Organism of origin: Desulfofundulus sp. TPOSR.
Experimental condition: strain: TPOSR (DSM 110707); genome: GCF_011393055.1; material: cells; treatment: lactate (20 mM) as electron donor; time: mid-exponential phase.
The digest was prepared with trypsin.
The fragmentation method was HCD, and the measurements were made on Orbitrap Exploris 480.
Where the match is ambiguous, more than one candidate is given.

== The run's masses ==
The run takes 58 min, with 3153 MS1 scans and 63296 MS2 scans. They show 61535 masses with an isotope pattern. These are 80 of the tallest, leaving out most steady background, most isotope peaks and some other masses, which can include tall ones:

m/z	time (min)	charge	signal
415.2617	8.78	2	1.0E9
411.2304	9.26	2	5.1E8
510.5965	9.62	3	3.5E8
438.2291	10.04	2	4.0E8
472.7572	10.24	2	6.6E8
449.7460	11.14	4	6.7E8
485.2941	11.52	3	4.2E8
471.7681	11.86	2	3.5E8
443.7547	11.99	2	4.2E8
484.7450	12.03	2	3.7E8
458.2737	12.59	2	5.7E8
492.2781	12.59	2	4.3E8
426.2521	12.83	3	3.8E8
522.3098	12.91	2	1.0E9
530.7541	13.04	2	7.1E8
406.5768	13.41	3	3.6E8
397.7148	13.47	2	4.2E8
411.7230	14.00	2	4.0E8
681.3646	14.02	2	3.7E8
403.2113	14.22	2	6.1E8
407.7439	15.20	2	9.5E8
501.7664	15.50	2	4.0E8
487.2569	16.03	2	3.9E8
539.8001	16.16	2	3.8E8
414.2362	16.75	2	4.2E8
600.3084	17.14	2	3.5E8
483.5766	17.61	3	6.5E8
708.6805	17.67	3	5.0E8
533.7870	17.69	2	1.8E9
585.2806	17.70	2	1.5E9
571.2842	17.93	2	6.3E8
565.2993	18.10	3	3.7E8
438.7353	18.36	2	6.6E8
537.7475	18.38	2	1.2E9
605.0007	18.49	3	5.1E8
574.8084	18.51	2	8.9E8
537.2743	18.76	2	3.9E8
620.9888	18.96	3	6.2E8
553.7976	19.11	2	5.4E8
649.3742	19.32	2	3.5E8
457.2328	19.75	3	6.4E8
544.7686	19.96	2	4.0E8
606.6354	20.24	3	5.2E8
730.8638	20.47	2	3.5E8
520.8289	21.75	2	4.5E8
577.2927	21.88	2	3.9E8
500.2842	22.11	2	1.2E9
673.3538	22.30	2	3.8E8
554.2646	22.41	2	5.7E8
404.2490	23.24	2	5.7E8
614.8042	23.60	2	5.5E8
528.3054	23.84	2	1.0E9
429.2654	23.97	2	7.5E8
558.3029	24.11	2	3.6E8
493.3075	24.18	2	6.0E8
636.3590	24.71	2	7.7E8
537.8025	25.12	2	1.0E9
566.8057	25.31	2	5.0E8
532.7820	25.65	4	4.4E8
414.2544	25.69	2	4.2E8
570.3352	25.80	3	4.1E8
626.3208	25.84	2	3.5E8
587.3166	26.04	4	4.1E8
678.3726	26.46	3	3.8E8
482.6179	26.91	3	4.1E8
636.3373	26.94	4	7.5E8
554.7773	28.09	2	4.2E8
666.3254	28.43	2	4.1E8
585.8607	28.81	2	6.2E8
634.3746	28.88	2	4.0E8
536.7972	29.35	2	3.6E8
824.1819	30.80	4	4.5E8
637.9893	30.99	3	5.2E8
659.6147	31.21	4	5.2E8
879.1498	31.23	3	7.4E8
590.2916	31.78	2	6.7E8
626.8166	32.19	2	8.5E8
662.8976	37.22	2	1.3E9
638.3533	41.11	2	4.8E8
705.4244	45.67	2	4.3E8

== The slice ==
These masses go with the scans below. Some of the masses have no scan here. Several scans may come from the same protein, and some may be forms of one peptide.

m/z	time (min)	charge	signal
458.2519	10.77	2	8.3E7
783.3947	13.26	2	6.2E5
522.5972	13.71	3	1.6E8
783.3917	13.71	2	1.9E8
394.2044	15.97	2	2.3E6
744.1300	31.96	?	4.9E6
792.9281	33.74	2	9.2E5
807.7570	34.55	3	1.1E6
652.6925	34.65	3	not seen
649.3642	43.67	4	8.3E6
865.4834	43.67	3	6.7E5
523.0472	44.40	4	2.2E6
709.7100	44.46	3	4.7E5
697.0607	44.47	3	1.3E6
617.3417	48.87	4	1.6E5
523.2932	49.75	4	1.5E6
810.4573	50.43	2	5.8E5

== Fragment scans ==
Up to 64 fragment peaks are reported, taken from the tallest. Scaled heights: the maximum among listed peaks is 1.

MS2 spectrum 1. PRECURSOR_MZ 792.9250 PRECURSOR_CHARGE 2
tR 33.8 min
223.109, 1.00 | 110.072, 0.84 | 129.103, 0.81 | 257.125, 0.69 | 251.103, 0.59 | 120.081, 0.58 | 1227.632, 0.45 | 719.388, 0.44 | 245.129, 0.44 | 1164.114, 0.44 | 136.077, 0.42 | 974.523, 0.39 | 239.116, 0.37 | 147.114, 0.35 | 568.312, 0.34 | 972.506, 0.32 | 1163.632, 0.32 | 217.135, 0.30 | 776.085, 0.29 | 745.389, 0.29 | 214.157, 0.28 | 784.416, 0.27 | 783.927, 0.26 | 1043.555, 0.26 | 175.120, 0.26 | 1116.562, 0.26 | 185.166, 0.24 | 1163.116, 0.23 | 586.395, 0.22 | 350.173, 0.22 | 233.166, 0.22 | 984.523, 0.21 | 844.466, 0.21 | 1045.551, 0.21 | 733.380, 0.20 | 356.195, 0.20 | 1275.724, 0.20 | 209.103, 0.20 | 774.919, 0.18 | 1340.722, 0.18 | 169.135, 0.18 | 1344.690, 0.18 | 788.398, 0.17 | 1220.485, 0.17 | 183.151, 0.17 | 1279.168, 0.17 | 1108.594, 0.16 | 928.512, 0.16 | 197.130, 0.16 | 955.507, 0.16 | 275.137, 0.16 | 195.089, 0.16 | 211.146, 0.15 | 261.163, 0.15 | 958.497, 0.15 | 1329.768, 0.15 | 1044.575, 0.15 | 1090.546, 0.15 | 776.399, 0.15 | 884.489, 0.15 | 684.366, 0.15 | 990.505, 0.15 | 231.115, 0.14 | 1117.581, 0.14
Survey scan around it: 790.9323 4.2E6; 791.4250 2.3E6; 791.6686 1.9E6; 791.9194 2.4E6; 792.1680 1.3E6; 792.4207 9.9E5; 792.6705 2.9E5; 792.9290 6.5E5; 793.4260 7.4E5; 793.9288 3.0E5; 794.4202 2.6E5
Assignment: FPIGGTGASITNIVHT
Assignment confidence: high
Peak annotations:
110.072  Imm-H
120.081  Imm-F
217.135  a2
239.116  y2-H2O
245.129  b2
257.125  y2
356.195  y3
684.366  y6
719.388  y15++
733.380  b15++
783.927  precursor-H2O++
784.416  precursor-NH3++
788.398  b9
884.489  y8
955.507  y9
984.523  b11-H2O
1116.562  b12
1227.632  y13
1340.722  y14

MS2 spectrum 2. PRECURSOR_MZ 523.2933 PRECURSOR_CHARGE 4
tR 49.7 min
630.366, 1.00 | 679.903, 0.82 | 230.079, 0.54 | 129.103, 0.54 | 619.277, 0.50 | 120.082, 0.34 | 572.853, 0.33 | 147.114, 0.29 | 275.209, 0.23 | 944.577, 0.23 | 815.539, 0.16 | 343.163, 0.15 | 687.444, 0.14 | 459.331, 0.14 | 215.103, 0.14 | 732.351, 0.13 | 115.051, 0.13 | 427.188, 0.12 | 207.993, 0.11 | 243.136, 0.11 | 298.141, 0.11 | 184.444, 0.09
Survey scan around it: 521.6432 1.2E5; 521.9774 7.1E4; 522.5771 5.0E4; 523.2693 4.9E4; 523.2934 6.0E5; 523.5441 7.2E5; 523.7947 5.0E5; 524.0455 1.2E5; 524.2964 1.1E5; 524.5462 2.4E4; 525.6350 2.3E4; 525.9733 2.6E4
Assignment: N(deam)NIEFIVDSLEKVEALKK
Assignment confidence: medium
Runners-up: NN(deam)IEFIVDSLEKVEALKK [very low]
Peak annotations (first sequence):
120.082  Imm-F
129.103  y1-H2O
147.114  y1
215.103  internal-VD
230.079  b2
243.136  internal-IE
275.209  y2
343.163  b3
459.331  y4
572.853  y10++
619.277  b5
630.366  y11++
679.903  y12++
687.444  y6
732.351  b6
815.539  y7
944.577  y8

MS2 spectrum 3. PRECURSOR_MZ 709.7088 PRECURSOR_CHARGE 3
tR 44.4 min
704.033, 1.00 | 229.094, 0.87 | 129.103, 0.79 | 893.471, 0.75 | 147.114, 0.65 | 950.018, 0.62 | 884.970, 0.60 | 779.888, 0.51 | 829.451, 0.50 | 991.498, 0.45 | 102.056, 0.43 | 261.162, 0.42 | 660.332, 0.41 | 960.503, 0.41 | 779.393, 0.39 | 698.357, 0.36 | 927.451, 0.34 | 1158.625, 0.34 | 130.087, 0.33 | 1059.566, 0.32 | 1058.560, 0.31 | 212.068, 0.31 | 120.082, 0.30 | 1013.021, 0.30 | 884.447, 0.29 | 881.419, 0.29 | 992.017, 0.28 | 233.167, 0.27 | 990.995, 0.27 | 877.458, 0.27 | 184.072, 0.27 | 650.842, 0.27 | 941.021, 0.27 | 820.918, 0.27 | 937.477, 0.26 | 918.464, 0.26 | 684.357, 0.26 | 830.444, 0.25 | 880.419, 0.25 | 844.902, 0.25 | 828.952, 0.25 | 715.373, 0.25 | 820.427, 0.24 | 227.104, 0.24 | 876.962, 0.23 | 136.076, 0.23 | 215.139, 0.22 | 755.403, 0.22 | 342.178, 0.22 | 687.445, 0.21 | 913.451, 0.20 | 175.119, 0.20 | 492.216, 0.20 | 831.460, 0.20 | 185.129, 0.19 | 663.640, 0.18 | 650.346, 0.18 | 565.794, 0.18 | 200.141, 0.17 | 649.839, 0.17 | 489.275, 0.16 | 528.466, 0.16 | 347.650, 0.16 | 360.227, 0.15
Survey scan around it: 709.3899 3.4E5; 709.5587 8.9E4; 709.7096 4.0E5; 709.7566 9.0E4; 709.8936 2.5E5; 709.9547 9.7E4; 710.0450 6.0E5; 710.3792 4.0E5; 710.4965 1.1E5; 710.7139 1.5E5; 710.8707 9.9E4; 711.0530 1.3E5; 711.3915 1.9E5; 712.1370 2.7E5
Assignment: NNIEFIVDSLEKVEALKK and a calcium ion in place of two protons (+37.947 Da), position not fixed by the fragments
Assignment confidence: low
Peak annotations:
102.056  Imm-E
120.082  Imm-F
129.103  y1-H2O
130.087  y1-NH3
147.114  y1
212.068  b2-NH3
229.094  b2
342.178  b3
360.227  internal-FIV
489.275  internal-EFIV
687.445  y6
704.033  precursor-NH3+++
820.427  y14-NH3++
828.952  y14++
830.444  b7
884.970  y15-NH3++
893.471  y15++
941.021  y16-H2O++
950.018  y16++
990.995  b17++
991.498  b17++ isotope

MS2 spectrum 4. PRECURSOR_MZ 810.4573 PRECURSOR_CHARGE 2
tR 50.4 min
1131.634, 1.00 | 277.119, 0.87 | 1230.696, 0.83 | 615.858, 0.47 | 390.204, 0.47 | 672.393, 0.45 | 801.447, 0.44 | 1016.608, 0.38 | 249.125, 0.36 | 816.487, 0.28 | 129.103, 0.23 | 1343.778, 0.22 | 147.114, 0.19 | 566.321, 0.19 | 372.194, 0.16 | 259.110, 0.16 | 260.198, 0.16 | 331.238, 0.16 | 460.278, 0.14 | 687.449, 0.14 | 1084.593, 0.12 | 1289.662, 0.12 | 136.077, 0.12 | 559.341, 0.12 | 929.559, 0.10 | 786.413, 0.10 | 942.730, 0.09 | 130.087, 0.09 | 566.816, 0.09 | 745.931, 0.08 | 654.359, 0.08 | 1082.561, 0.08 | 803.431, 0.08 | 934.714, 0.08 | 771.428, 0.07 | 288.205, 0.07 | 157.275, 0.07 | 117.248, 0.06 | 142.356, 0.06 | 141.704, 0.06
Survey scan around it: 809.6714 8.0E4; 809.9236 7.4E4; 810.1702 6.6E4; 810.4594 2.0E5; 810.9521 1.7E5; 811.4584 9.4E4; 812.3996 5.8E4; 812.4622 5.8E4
Assignment: EFIVDSLEKVEALK
Assignment confidence: fairly high
Peak annotations:
129.103  y1-H2O
130.087  y1-NH3
147.114  y1
249.125  a2
259.110  b2-H2O
260.198  y2
277.119  b2
331.238  y3
372.194  b3-H2O
390.204  b3
460.278  y4
559.341  y5
566.321  y10++
615.858  y11++
672.393  y12++
687.449  y6
745.931  y13++
786.413  b7-H2O
801.447  precursor-H2O++
816.487  y7
929.559  y8
1016.608  y9
1131.634  y10
1230.696  y11
1289.662  b11
1343.778  y12

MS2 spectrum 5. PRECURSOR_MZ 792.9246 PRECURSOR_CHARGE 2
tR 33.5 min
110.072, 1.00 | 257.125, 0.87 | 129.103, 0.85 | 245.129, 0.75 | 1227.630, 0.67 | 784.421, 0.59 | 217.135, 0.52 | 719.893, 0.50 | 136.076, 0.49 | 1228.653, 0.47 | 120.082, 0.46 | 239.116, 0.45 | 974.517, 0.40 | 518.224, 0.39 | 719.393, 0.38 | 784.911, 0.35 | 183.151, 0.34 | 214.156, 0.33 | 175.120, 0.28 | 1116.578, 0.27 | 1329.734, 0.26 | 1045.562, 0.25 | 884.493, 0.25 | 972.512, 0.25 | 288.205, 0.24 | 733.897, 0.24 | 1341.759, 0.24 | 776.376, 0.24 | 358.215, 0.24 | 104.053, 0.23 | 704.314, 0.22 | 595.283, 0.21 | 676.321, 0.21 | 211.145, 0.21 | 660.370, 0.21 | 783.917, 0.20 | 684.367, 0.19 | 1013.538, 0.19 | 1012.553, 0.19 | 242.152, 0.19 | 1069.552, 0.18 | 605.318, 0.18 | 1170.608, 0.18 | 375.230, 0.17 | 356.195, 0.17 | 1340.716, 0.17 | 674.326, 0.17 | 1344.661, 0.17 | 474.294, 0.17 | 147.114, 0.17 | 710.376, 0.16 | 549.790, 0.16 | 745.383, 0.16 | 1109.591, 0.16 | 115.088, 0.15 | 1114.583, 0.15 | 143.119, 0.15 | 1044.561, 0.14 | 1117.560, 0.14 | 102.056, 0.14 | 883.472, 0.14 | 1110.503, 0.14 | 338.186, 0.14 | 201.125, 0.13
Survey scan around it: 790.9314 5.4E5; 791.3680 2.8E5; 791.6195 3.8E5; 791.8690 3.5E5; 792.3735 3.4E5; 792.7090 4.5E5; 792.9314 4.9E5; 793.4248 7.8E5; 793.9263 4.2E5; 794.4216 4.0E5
The same precursor as scan 1 and at about the same time. Recurring here: that scan's b12, y2, y3, y6, y8, y13, y14 and y15++.
Assignment: FPIGGTGASITNIVHT
Assignment confidence: high
Peak annotations:
102.056  y1-H2O
110.072  Imm-H
120.082  Imm-F
183.151  internal-PI-CO
201.125  internal-SI
211.145  internal-PI
217.135  a2
239.116  y2-H2O
245.129  b2
257.125  y2
338.186  y3-H2O
356.195  y3
358.215  b3
605.318  y13-H2O++
684.367  y6
710.376  y15-H2O++
719.393  y15++
719.893  y15++ isotope
783.917  precursor-H2O++
784.421  precursor-NH3++
883.472  b10-H2O
884.493  y8
1012.553  y10
1116.578  b12
1170.608  y12
1227.630  y13
1340.716  y14

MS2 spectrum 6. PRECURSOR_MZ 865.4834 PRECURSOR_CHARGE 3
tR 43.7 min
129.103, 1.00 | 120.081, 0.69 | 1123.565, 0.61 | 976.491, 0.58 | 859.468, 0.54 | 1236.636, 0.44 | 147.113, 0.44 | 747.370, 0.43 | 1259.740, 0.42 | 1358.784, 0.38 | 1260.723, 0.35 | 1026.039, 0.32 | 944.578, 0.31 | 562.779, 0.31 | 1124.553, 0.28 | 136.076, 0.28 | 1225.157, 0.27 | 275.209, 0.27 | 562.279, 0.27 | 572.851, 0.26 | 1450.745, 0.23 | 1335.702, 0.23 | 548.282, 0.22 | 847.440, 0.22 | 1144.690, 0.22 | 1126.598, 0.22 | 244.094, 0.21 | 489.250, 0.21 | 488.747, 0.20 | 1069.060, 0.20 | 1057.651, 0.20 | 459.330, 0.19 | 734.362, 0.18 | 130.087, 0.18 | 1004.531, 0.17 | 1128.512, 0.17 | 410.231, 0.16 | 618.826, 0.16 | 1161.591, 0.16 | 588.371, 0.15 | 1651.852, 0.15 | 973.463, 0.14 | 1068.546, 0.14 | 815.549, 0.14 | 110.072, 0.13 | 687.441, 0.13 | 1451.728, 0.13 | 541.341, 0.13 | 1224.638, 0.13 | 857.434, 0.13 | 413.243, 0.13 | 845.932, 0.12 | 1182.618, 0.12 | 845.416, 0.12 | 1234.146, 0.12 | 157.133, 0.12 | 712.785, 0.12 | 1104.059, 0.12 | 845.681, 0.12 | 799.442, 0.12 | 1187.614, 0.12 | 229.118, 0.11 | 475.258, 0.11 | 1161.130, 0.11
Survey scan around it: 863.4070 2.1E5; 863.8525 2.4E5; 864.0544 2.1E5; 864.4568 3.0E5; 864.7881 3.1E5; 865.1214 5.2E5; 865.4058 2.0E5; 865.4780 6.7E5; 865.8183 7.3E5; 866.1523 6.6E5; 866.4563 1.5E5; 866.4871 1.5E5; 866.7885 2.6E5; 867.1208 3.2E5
Assignment: FTTRNNIEFIVDSLEKVEALKK
Assignment confidence: high
Peak annotations:
120.081  Imm-F
129.103  y1-H2O
130.087  y1-NH3
147.113  y1
229.118  internal-VE
275.209  y2
413.243  internal-VEAL
459.330  y4
475.258  internal-FIVD
488.747  b8++
489.250  b4-NH3
562.279  b9++
562.779  b9++ isotope
572.851  y10++
588.371  y5
618.826  b10++
687.441  y6
734.362  b6
815.549  y7
847.440  b7
859.468  precursor-H2O+++
944.578  y8
976.491  b8
1057.651  y9
1068.546  b18++
1104.059  b19++
1123.565  b9
1144.690  y10
1224.638  b21++
1236.636  b10
1259.740  y11
1335.702  b11
1358.784  y12
1450.745  b12

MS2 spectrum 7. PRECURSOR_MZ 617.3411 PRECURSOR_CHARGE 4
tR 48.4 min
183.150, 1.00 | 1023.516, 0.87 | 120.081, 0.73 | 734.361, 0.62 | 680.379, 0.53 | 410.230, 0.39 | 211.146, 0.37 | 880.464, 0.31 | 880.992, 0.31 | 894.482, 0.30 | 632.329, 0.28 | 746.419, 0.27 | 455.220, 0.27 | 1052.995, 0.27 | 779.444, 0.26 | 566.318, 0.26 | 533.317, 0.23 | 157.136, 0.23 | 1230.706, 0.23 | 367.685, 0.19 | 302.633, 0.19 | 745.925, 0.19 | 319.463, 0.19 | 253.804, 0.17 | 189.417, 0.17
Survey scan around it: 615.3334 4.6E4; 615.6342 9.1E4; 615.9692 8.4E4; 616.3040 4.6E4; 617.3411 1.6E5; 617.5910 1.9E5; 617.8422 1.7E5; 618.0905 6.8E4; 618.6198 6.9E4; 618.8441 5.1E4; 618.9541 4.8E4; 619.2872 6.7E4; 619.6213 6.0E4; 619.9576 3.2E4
Against scan 4, this peptide measures about 846.44 Da heavier. The peaks in common include scan 4's y10++, y11 and y13++.
Assignment: FTTRNNIEFIVDSLEKVEALK
Assignment confidence: low
Peak annotations:
120.081  Imm-F
367.685  b6++
566.318  y10++
734.361  b6
745.925  y13++
1230.706  y11

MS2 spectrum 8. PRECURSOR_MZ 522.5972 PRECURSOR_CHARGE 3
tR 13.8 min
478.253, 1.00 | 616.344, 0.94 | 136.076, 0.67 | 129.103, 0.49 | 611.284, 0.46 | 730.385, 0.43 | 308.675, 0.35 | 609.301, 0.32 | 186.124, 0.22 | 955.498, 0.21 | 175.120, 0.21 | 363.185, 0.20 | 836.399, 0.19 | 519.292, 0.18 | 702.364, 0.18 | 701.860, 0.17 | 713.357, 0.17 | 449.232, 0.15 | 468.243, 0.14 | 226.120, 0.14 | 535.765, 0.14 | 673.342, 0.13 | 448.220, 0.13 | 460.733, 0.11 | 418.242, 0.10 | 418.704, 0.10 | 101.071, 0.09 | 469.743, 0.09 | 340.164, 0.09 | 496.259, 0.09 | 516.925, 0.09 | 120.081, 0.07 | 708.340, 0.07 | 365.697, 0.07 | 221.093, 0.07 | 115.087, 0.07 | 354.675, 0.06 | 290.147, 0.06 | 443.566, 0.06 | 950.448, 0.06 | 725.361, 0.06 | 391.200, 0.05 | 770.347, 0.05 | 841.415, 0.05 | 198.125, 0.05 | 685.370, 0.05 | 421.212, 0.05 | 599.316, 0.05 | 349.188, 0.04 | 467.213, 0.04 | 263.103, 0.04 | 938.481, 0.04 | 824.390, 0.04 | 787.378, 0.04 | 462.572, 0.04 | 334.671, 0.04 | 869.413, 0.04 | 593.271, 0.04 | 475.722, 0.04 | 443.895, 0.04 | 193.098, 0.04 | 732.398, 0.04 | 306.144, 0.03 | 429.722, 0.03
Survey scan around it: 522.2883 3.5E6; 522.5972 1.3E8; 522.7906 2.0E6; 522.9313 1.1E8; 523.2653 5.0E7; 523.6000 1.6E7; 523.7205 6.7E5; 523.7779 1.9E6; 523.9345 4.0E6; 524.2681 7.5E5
Assignment: FGKYDPQNPTKDR
Assignment confidence: high
Peak annotations:
101.071  Imm-Q
120.081  Imm-F
136.076  Imm-Y
175.120  y1
186.124  internal-GK
198.125  internal-PQ-CO
226.120  internal-PQ
290.147  y2
306.144  b5++
308.675  y5++
340.164  internal-PQN
349.188  internal-GKY
354.675  b6++
365.697  y6++
418.242  y3
418.704  b7++
421.212  y7-NH3++
429.722  y7++
467.213  b8-NH3++
469.743  y8-NH3++
475.722  b8++
478.253  y8++
496.259  b4
516.925  precursor-NH3+++
519.292  y4
535.765  y9++
593.271  b5-H2O
599.316  y5-NH3
611.284  b5
616.344  y5
708.340  b6
713.357  y6-NH3
730.385  y6
836.399  b7
841.415  y7-NH3
938.481  y8-NH3
950.448  b8
955.498  y8

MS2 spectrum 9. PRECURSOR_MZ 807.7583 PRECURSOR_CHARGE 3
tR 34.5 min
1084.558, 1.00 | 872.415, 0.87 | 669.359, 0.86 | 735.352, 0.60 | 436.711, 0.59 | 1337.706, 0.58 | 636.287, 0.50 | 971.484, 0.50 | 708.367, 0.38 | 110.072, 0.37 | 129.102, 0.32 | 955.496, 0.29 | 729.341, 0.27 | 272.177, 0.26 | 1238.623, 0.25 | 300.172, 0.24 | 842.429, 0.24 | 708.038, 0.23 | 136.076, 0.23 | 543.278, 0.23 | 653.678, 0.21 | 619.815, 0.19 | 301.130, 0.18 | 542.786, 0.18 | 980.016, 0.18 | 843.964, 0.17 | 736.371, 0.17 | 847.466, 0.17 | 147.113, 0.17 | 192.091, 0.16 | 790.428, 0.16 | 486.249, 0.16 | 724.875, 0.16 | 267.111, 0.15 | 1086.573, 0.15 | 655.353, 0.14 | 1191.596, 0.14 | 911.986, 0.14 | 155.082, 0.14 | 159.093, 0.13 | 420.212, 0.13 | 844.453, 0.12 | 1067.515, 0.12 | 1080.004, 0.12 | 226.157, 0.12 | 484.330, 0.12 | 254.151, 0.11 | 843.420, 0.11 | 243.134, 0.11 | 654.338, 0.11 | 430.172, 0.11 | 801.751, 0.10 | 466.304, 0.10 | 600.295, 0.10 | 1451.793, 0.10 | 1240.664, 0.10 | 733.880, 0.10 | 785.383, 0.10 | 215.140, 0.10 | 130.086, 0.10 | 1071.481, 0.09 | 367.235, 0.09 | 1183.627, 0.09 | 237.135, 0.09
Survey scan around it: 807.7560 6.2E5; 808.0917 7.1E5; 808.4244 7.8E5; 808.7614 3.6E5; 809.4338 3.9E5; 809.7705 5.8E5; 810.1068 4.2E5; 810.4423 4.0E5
Assignment: no peptide assigned

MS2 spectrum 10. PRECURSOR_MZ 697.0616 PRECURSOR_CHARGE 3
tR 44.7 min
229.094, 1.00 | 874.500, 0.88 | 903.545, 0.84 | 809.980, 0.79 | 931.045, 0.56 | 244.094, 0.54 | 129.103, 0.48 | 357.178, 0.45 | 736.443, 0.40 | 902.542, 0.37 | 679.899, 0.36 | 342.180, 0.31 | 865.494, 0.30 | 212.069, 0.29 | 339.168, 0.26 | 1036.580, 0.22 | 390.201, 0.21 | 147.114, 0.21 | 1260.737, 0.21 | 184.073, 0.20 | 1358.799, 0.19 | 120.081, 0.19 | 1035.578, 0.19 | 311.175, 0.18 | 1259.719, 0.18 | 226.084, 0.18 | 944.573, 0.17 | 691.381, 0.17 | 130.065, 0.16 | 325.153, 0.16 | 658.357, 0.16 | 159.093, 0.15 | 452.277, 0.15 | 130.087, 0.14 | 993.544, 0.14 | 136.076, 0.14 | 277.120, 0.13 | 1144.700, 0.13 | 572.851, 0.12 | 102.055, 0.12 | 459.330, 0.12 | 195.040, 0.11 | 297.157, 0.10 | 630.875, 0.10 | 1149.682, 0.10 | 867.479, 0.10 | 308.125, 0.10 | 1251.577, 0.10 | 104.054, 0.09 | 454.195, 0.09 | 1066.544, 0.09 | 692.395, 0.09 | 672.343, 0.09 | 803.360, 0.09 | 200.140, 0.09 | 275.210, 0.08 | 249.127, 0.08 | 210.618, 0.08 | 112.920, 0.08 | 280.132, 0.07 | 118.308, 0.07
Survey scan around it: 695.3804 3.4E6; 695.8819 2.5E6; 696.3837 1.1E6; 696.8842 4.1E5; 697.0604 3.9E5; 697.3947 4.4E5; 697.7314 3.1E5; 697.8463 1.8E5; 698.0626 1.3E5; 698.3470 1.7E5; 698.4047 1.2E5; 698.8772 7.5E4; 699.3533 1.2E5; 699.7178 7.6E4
Relative to scan 6, this peptide measures about 505.27 Da lighter. Shared peaks include scan 6's y1, y2, y4, y8, y10, y10++, y11 and y12. Moved by the same mass: that scan's b6 to 229.094 (b2 here), b7 to 342.180 (b3 here).
Assignment: NNIEFIVDSLEKVEALKK
Assignment confidence: high
Peak annotations:
102.055  Imm-E
120.081  Imm-F
129.103  y1-H2O
130.087  y1-NH3
147.114  y1
212.069  b2-NH3
229.094  b2
249.127  internal-EF-CO
275.210  y2
277.120  internal-EF
325.153  b3-NH3
339.168  internal-NIE-H2O
342.180  b3
357.178  internal-NIE
454.195  b4-NH3
459.330  y4
572.851  y10++
679.899  y12++
691.381  precursor-NH3+++
736.443  y13++
809.980  y14++
865.494  y15-H2O++
874.500  y15++
931.045  y16++
944.573  y8
1144.700  y10
1259.719  y11
1358.799  y12

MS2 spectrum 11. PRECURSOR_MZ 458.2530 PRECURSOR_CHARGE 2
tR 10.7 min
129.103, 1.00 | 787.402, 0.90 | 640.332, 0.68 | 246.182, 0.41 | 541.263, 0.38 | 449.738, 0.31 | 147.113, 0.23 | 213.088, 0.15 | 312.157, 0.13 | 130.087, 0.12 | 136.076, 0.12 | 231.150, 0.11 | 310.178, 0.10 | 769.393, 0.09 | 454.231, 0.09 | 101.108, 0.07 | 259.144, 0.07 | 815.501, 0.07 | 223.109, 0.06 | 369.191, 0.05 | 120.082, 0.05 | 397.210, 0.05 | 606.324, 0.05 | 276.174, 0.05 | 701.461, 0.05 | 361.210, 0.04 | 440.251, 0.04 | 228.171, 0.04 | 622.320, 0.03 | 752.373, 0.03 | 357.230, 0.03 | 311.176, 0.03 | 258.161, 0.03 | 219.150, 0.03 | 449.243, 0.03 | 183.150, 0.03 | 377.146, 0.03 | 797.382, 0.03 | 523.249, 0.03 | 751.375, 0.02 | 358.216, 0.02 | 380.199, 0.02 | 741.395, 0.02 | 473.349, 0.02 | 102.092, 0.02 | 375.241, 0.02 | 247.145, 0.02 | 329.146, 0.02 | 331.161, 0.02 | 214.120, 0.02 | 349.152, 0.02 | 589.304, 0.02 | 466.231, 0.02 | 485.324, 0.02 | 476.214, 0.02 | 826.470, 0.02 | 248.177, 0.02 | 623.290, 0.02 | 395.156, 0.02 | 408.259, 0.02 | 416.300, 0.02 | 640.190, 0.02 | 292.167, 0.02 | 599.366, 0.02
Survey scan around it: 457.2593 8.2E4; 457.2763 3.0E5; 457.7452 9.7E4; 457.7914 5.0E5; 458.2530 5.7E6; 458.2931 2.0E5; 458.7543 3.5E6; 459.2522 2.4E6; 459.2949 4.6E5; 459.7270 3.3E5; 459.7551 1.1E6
Assignment: KFVSGSYK
Assignment confidence: high
Peak annotations:
101.108  a1
120.082  Imm-F
129.103  y1-H2O
130.087  y1-NH3
136.076  Imm-Y
147.113  y1
219.150  internal-FV-CO
247.145  internal-FV
248.177  a2
258.161  b2-H2O
259.144  b2-NH3
276.174  b2
292.167  y2-H2O
310.178  y2
312.157  y6-NH3++
331.161  internal-VSGS
357.230  b3-H2O
358.216  b3-NH3
375.241  b3
395.156  internal-SGSY
397.210  y3
449.243  precursor-H2O++
449.738  precursor-NH3++
454.231  y4
523.249  y5-H2O
541.263  y5
589.304  b6-NH3
606.324  b6
622.320  y6-H2O
640.332  y6
741.395  a7
751.375  b7-H2O
769.393  b7
787.402  y7

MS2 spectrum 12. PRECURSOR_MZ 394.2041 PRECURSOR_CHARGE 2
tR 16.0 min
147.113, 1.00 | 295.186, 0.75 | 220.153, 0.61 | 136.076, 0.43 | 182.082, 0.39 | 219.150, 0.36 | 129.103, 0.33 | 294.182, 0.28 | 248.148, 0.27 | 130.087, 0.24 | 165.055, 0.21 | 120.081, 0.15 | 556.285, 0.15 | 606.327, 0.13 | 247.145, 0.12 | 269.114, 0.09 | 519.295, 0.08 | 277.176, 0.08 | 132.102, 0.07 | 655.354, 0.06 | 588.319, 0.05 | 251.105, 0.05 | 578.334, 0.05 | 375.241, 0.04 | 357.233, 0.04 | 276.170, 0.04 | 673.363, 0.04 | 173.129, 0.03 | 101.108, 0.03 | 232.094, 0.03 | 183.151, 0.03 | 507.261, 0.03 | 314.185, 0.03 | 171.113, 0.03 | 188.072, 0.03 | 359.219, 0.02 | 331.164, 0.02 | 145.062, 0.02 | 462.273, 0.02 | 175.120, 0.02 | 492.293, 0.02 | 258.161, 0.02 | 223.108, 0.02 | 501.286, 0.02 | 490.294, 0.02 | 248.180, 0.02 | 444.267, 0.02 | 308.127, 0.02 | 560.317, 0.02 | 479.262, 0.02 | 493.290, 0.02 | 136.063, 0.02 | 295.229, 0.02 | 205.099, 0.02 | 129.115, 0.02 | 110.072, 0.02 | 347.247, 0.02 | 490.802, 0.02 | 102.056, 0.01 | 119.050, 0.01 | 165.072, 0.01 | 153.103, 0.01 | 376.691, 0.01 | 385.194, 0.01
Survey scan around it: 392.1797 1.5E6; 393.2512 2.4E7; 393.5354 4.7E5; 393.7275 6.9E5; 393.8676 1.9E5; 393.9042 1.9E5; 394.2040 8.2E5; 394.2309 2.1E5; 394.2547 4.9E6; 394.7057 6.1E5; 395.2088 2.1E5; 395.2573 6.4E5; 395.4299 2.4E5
Assignment: none found

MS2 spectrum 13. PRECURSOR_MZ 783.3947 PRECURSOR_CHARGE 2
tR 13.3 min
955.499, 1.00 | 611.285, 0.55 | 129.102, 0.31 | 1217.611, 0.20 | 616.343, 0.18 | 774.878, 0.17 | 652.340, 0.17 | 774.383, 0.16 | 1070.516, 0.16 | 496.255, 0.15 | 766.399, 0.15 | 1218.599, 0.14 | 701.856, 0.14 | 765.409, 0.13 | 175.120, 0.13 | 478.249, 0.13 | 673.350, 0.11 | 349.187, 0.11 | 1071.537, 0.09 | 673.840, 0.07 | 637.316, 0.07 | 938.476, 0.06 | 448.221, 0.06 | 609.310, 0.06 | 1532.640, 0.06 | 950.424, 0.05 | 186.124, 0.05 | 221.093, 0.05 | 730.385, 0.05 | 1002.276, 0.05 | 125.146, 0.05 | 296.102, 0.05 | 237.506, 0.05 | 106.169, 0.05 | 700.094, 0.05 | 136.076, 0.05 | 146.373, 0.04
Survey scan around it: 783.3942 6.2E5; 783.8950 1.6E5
The same neutral mass as scan 8, in a different charge state. Shared peaks include scan 8's b4, b5, y1, y5, y6, y8 and y8++.
Assignment: FGKYDPQNPTKDR
Assignment confidence: fairly high
Peak annotations:
136.076  Imm-Y
175.120  y1
186.124  internal-GK
349.187  internal-GKY
478.249  y8++
496.255  b4
611.285  b5
616.343  y5
730.385  y6
774.383  precursor-H2O++
774.878  precursor-NH3++
938.476  y8-NH3
950.424  b8
955.499  y8
1070.516  y9

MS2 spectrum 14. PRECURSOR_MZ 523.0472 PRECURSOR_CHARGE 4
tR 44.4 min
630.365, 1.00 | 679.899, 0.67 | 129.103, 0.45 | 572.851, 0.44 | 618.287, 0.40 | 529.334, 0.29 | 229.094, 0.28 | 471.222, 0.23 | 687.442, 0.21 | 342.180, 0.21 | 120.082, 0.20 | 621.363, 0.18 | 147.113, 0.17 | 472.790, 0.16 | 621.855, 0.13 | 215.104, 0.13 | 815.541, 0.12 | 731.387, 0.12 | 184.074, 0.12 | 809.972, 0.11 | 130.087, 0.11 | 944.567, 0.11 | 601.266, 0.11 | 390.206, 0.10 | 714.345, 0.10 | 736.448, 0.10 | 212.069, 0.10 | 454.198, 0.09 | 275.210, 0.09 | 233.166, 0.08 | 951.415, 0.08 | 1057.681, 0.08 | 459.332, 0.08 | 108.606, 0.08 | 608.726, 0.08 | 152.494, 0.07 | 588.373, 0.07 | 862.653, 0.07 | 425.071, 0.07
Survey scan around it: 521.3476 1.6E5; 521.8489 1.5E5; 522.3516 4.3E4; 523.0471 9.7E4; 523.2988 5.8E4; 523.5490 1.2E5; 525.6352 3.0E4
The same neutral mass as scan 10, at another charge and at about the same time. The peaks in common include scan 10's y1, y2, y4, y8, y10++, y12++, y13++ and y14++.
Assignment: NNIEFIVDSLEKVEALKK
Assignment confidence: high
Peak annotations:
120.082  Imm-F
129.103  y1-H2O
130.087  y1-NH3
147.113  y1
212.069  b2-NH3
215.104  internal-VD
229.094  b2
275.210  y2
342.180  b3
390.206  internal-IEF
454.198  b4-NH3
459.332  y4
471.222  b4
472.790  y8++
529.334  y9++
572.851  y10++
588.373  y5
601.266  b5-NH3
618.287  b5
621.363  y11-H2O++
621.855  y11-NH3++
630.365  y11++
679.899  y12++
687.442  y6
714.345  b6-NH3
731.387  b6
736.448  y13++
809.972  y14++
815.541  y7
944.567  y8
1057.681  y9

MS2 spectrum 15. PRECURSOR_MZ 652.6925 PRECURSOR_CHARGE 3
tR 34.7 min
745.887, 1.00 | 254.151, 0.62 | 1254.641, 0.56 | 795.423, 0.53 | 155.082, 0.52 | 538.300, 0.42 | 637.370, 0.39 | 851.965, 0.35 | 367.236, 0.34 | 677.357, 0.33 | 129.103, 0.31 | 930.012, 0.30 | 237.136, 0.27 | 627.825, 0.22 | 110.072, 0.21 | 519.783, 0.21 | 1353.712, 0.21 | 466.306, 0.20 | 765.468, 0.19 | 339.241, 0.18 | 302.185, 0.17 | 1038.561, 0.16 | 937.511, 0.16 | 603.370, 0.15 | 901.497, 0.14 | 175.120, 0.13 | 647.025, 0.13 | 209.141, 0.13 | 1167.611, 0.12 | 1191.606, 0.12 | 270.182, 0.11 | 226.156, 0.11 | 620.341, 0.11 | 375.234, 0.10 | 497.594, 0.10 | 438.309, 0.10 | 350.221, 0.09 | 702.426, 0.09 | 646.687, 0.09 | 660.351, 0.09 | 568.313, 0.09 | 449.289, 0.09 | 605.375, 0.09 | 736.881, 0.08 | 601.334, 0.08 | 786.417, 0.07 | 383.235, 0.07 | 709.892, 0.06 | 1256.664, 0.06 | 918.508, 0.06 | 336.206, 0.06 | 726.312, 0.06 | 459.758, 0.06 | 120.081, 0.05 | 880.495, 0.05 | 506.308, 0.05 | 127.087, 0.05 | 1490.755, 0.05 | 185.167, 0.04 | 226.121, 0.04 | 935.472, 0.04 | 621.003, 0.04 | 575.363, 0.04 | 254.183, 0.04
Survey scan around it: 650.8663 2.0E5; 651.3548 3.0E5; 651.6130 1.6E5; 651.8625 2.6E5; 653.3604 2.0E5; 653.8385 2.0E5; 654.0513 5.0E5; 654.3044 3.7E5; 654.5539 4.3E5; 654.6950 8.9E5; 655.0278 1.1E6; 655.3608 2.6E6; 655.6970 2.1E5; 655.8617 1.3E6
Assignment: PGVLVHVSETGDKVYTVR
Assignment confidence: high
Peak annotations:
110.072  Imm-H
127.087  a2
155.082  b2
175.120  y1
209.141  internal-VH-CO
226.156  a3
237.136  internal-VH
254.151  b3
270.182  internal-GVL
302.185  b6++
336.206  internal-VHV
339.241  a4
350.221  internal-LVH
367.236  b4
375.234  y3
383.235  y6++
438.309  a5
449.289  internal-VLVH
459.758  b9++
466.306  b5
519.783  y9++
538.300  y4
568.313  y15+++
601.334  y16+++
603.370  b6
620.341  y5-NH3
627.825  y11++
637.370  y5
646.687  precursor-H2O+++
647.025  precursor-NH3+++
660.351  b13++
677.357  y12++
702.426  b7
709.892  b14++
736.881  y13-H2O++
745.887  y13++
765.468  y6
786.417  y14-H2O++
795.423  y14++
851.965  y15++
880.495  y7
901.497  y16++
918.508  b9
930.012  y17++
937.511  y8
1038.561  y9
1167.611  y10
1191.606  b12
1254.641  y11
1353.712  y12
1490.755  y13

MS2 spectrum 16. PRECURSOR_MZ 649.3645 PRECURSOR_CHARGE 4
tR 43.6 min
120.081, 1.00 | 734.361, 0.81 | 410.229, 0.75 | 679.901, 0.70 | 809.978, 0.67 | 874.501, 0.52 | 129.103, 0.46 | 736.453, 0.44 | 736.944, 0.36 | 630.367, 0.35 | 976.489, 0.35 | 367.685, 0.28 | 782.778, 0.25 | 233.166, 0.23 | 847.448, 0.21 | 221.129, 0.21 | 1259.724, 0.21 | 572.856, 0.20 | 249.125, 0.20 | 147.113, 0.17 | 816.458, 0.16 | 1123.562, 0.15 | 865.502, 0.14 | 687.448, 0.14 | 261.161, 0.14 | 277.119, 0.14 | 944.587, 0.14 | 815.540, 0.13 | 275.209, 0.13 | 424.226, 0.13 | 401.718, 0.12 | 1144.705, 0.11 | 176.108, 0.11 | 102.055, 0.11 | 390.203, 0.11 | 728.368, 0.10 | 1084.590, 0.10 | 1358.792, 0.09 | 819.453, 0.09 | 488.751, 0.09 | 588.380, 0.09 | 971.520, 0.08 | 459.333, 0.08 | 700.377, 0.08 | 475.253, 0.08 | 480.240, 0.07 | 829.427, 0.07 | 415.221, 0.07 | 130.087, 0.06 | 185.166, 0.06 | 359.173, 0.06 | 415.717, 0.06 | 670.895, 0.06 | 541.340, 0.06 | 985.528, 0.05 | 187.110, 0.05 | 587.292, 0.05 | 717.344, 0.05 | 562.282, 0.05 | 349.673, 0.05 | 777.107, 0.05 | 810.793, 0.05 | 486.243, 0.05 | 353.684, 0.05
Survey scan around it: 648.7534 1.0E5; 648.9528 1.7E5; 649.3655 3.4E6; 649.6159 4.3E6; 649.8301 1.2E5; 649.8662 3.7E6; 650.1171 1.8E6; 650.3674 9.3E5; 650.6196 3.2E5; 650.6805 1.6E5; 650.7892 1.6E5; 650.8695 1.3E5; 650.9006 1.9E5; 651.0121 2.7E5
The same neutral mass as scan 6, at another charge and at about the same time. Shared peaks include scan 6's y5, y6, y7, y8, y10, y10++, y11 and y12.
Assignment: FTTRNNIEFIVDSLEKVEALKK
Assignment confidence: high
Peak annotations:
102.055  Imm-E
120.081  Imm-F
129.103  y1-H2O
130.087  y1-NH3
147.113  y1
221.129  a2
233.166  internal-FI-CO
249.125  b2
261.161  internal-FI
275.209  y2
277.119  internal-EF
359.173  b6-NH3++
367.685  b6++
390.203  internal-IEF
415.221  b7-H2O++
415.717  b7-NH3++
424.226  b7++
459.333  y4
480.240  b8-NH3++
486.243  internal-TRNN
488.751  b8++
562.282  b9++
572.856  y10++
588.380  y5
630.367  y11++
670.895  y12-H2O++
679.901  y12++
687.448  y6
717.344  b6-NH3
734.361  b6
736.453  y13++
782.778  y20+++
809.978  y14++
815.540  y7
816.458  y21+++
819.453  a7
829.427  b7-H2O
847.448  b7
865.502  y15-H2O++
874.501  y15++
944.587  y8
976.489  b8
1123.562  b9
1144.705  y10
1259.724  y11
1358.792  y12

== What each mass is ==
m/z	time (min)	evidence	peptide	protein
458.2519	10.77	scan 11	KFVSGSYK	Dissimilatory sulfite reductase beta subunit (A0A1M6DA33)
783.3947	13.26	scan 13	FGKYDPQNPTKDR	Dissimilatory sulfite reductase beta subunit (A0A1M6DA33)
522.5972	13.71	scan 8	FGKYDPQNPTKDR	Dissimilatory sulfite reductase beta subunit (A0A1M6DA33)
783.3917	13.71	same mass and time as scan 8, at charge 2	FGKYDPQNPTKDR	Dissimilatory sulfite reductase beta subunit (A0A1M6DA33)
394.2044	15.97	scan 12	no label	-
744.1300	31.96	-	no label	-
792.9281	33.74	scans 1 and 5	FPIGGTGASITNIVHT	Dissimilatory sulfite reductase beta subunit (A0A1M6DA33)
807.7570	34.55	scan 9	no label	-
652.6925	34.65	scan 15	PGVLVHVSETGDKVYTVR	Dissimilatory sulfite reductase beta subunit (A0A1M6DA33)
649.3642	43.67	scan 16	FTTRNNIEFIVDSLEKVEALKK	Dissimilatory sulfite reductase beta subunit (A0A1M6DA33)
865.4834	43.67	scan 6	FTTRNNIEFIVDSLEKVEALKK	Dissimilatory sulfite reductase beta subunit (A0A1M6DA33)
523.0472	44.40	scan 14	NNIEFIVDSLEKVEALKK	Dissimilatory sulfite reductase beta subunit (A0A1M6DA33)
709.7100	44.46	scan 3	NNIEFIVDSLEKVEALKK and a calcium ion in place of two protons (+37.947 Da), position not fixed by the fragments (only a guess)	Dissimilatory sulfite reductase beta subunit (A0A1M6DA33), if the peptide is right
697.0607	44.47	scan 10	NNIEFIVDSLEKVEALKK	Dissimilatory sulfite reductase beta subunit (A0A1M6DA33)
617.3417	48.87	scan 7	FTTRNNIEFIVDSLEKVEALK (uncertain)	Dissimilatory sulfite reductase beta subunit (A0A1M6DA33), if the peptide is right
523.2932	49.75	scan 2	N(deam)NIEFIVDSLEKVEALKK (site uncertain)	Dissimilatory sulfite reductase beta subunit (A0A1M6DA33)
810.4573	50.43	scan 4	EFIVDSLEKVEALK	Dissimilatory sulfite reductase beta subunit (A0A1M6DA33)

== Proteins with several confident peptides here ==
- Scans 1, 2, 4, 5, 6, 8, 10, 11, 13, 14, 15 and 16: 7 peptides of Dissimilatory sulfite reductase beta subunit (SAMN02745219_00873, A0A1M6DA33, Desulfofundulus thermosubterraneus). These scans cover residues 8-20, 52-69, 98-119 and 125-148 of its 395 residues. Scans 3 and 7 may belong here too.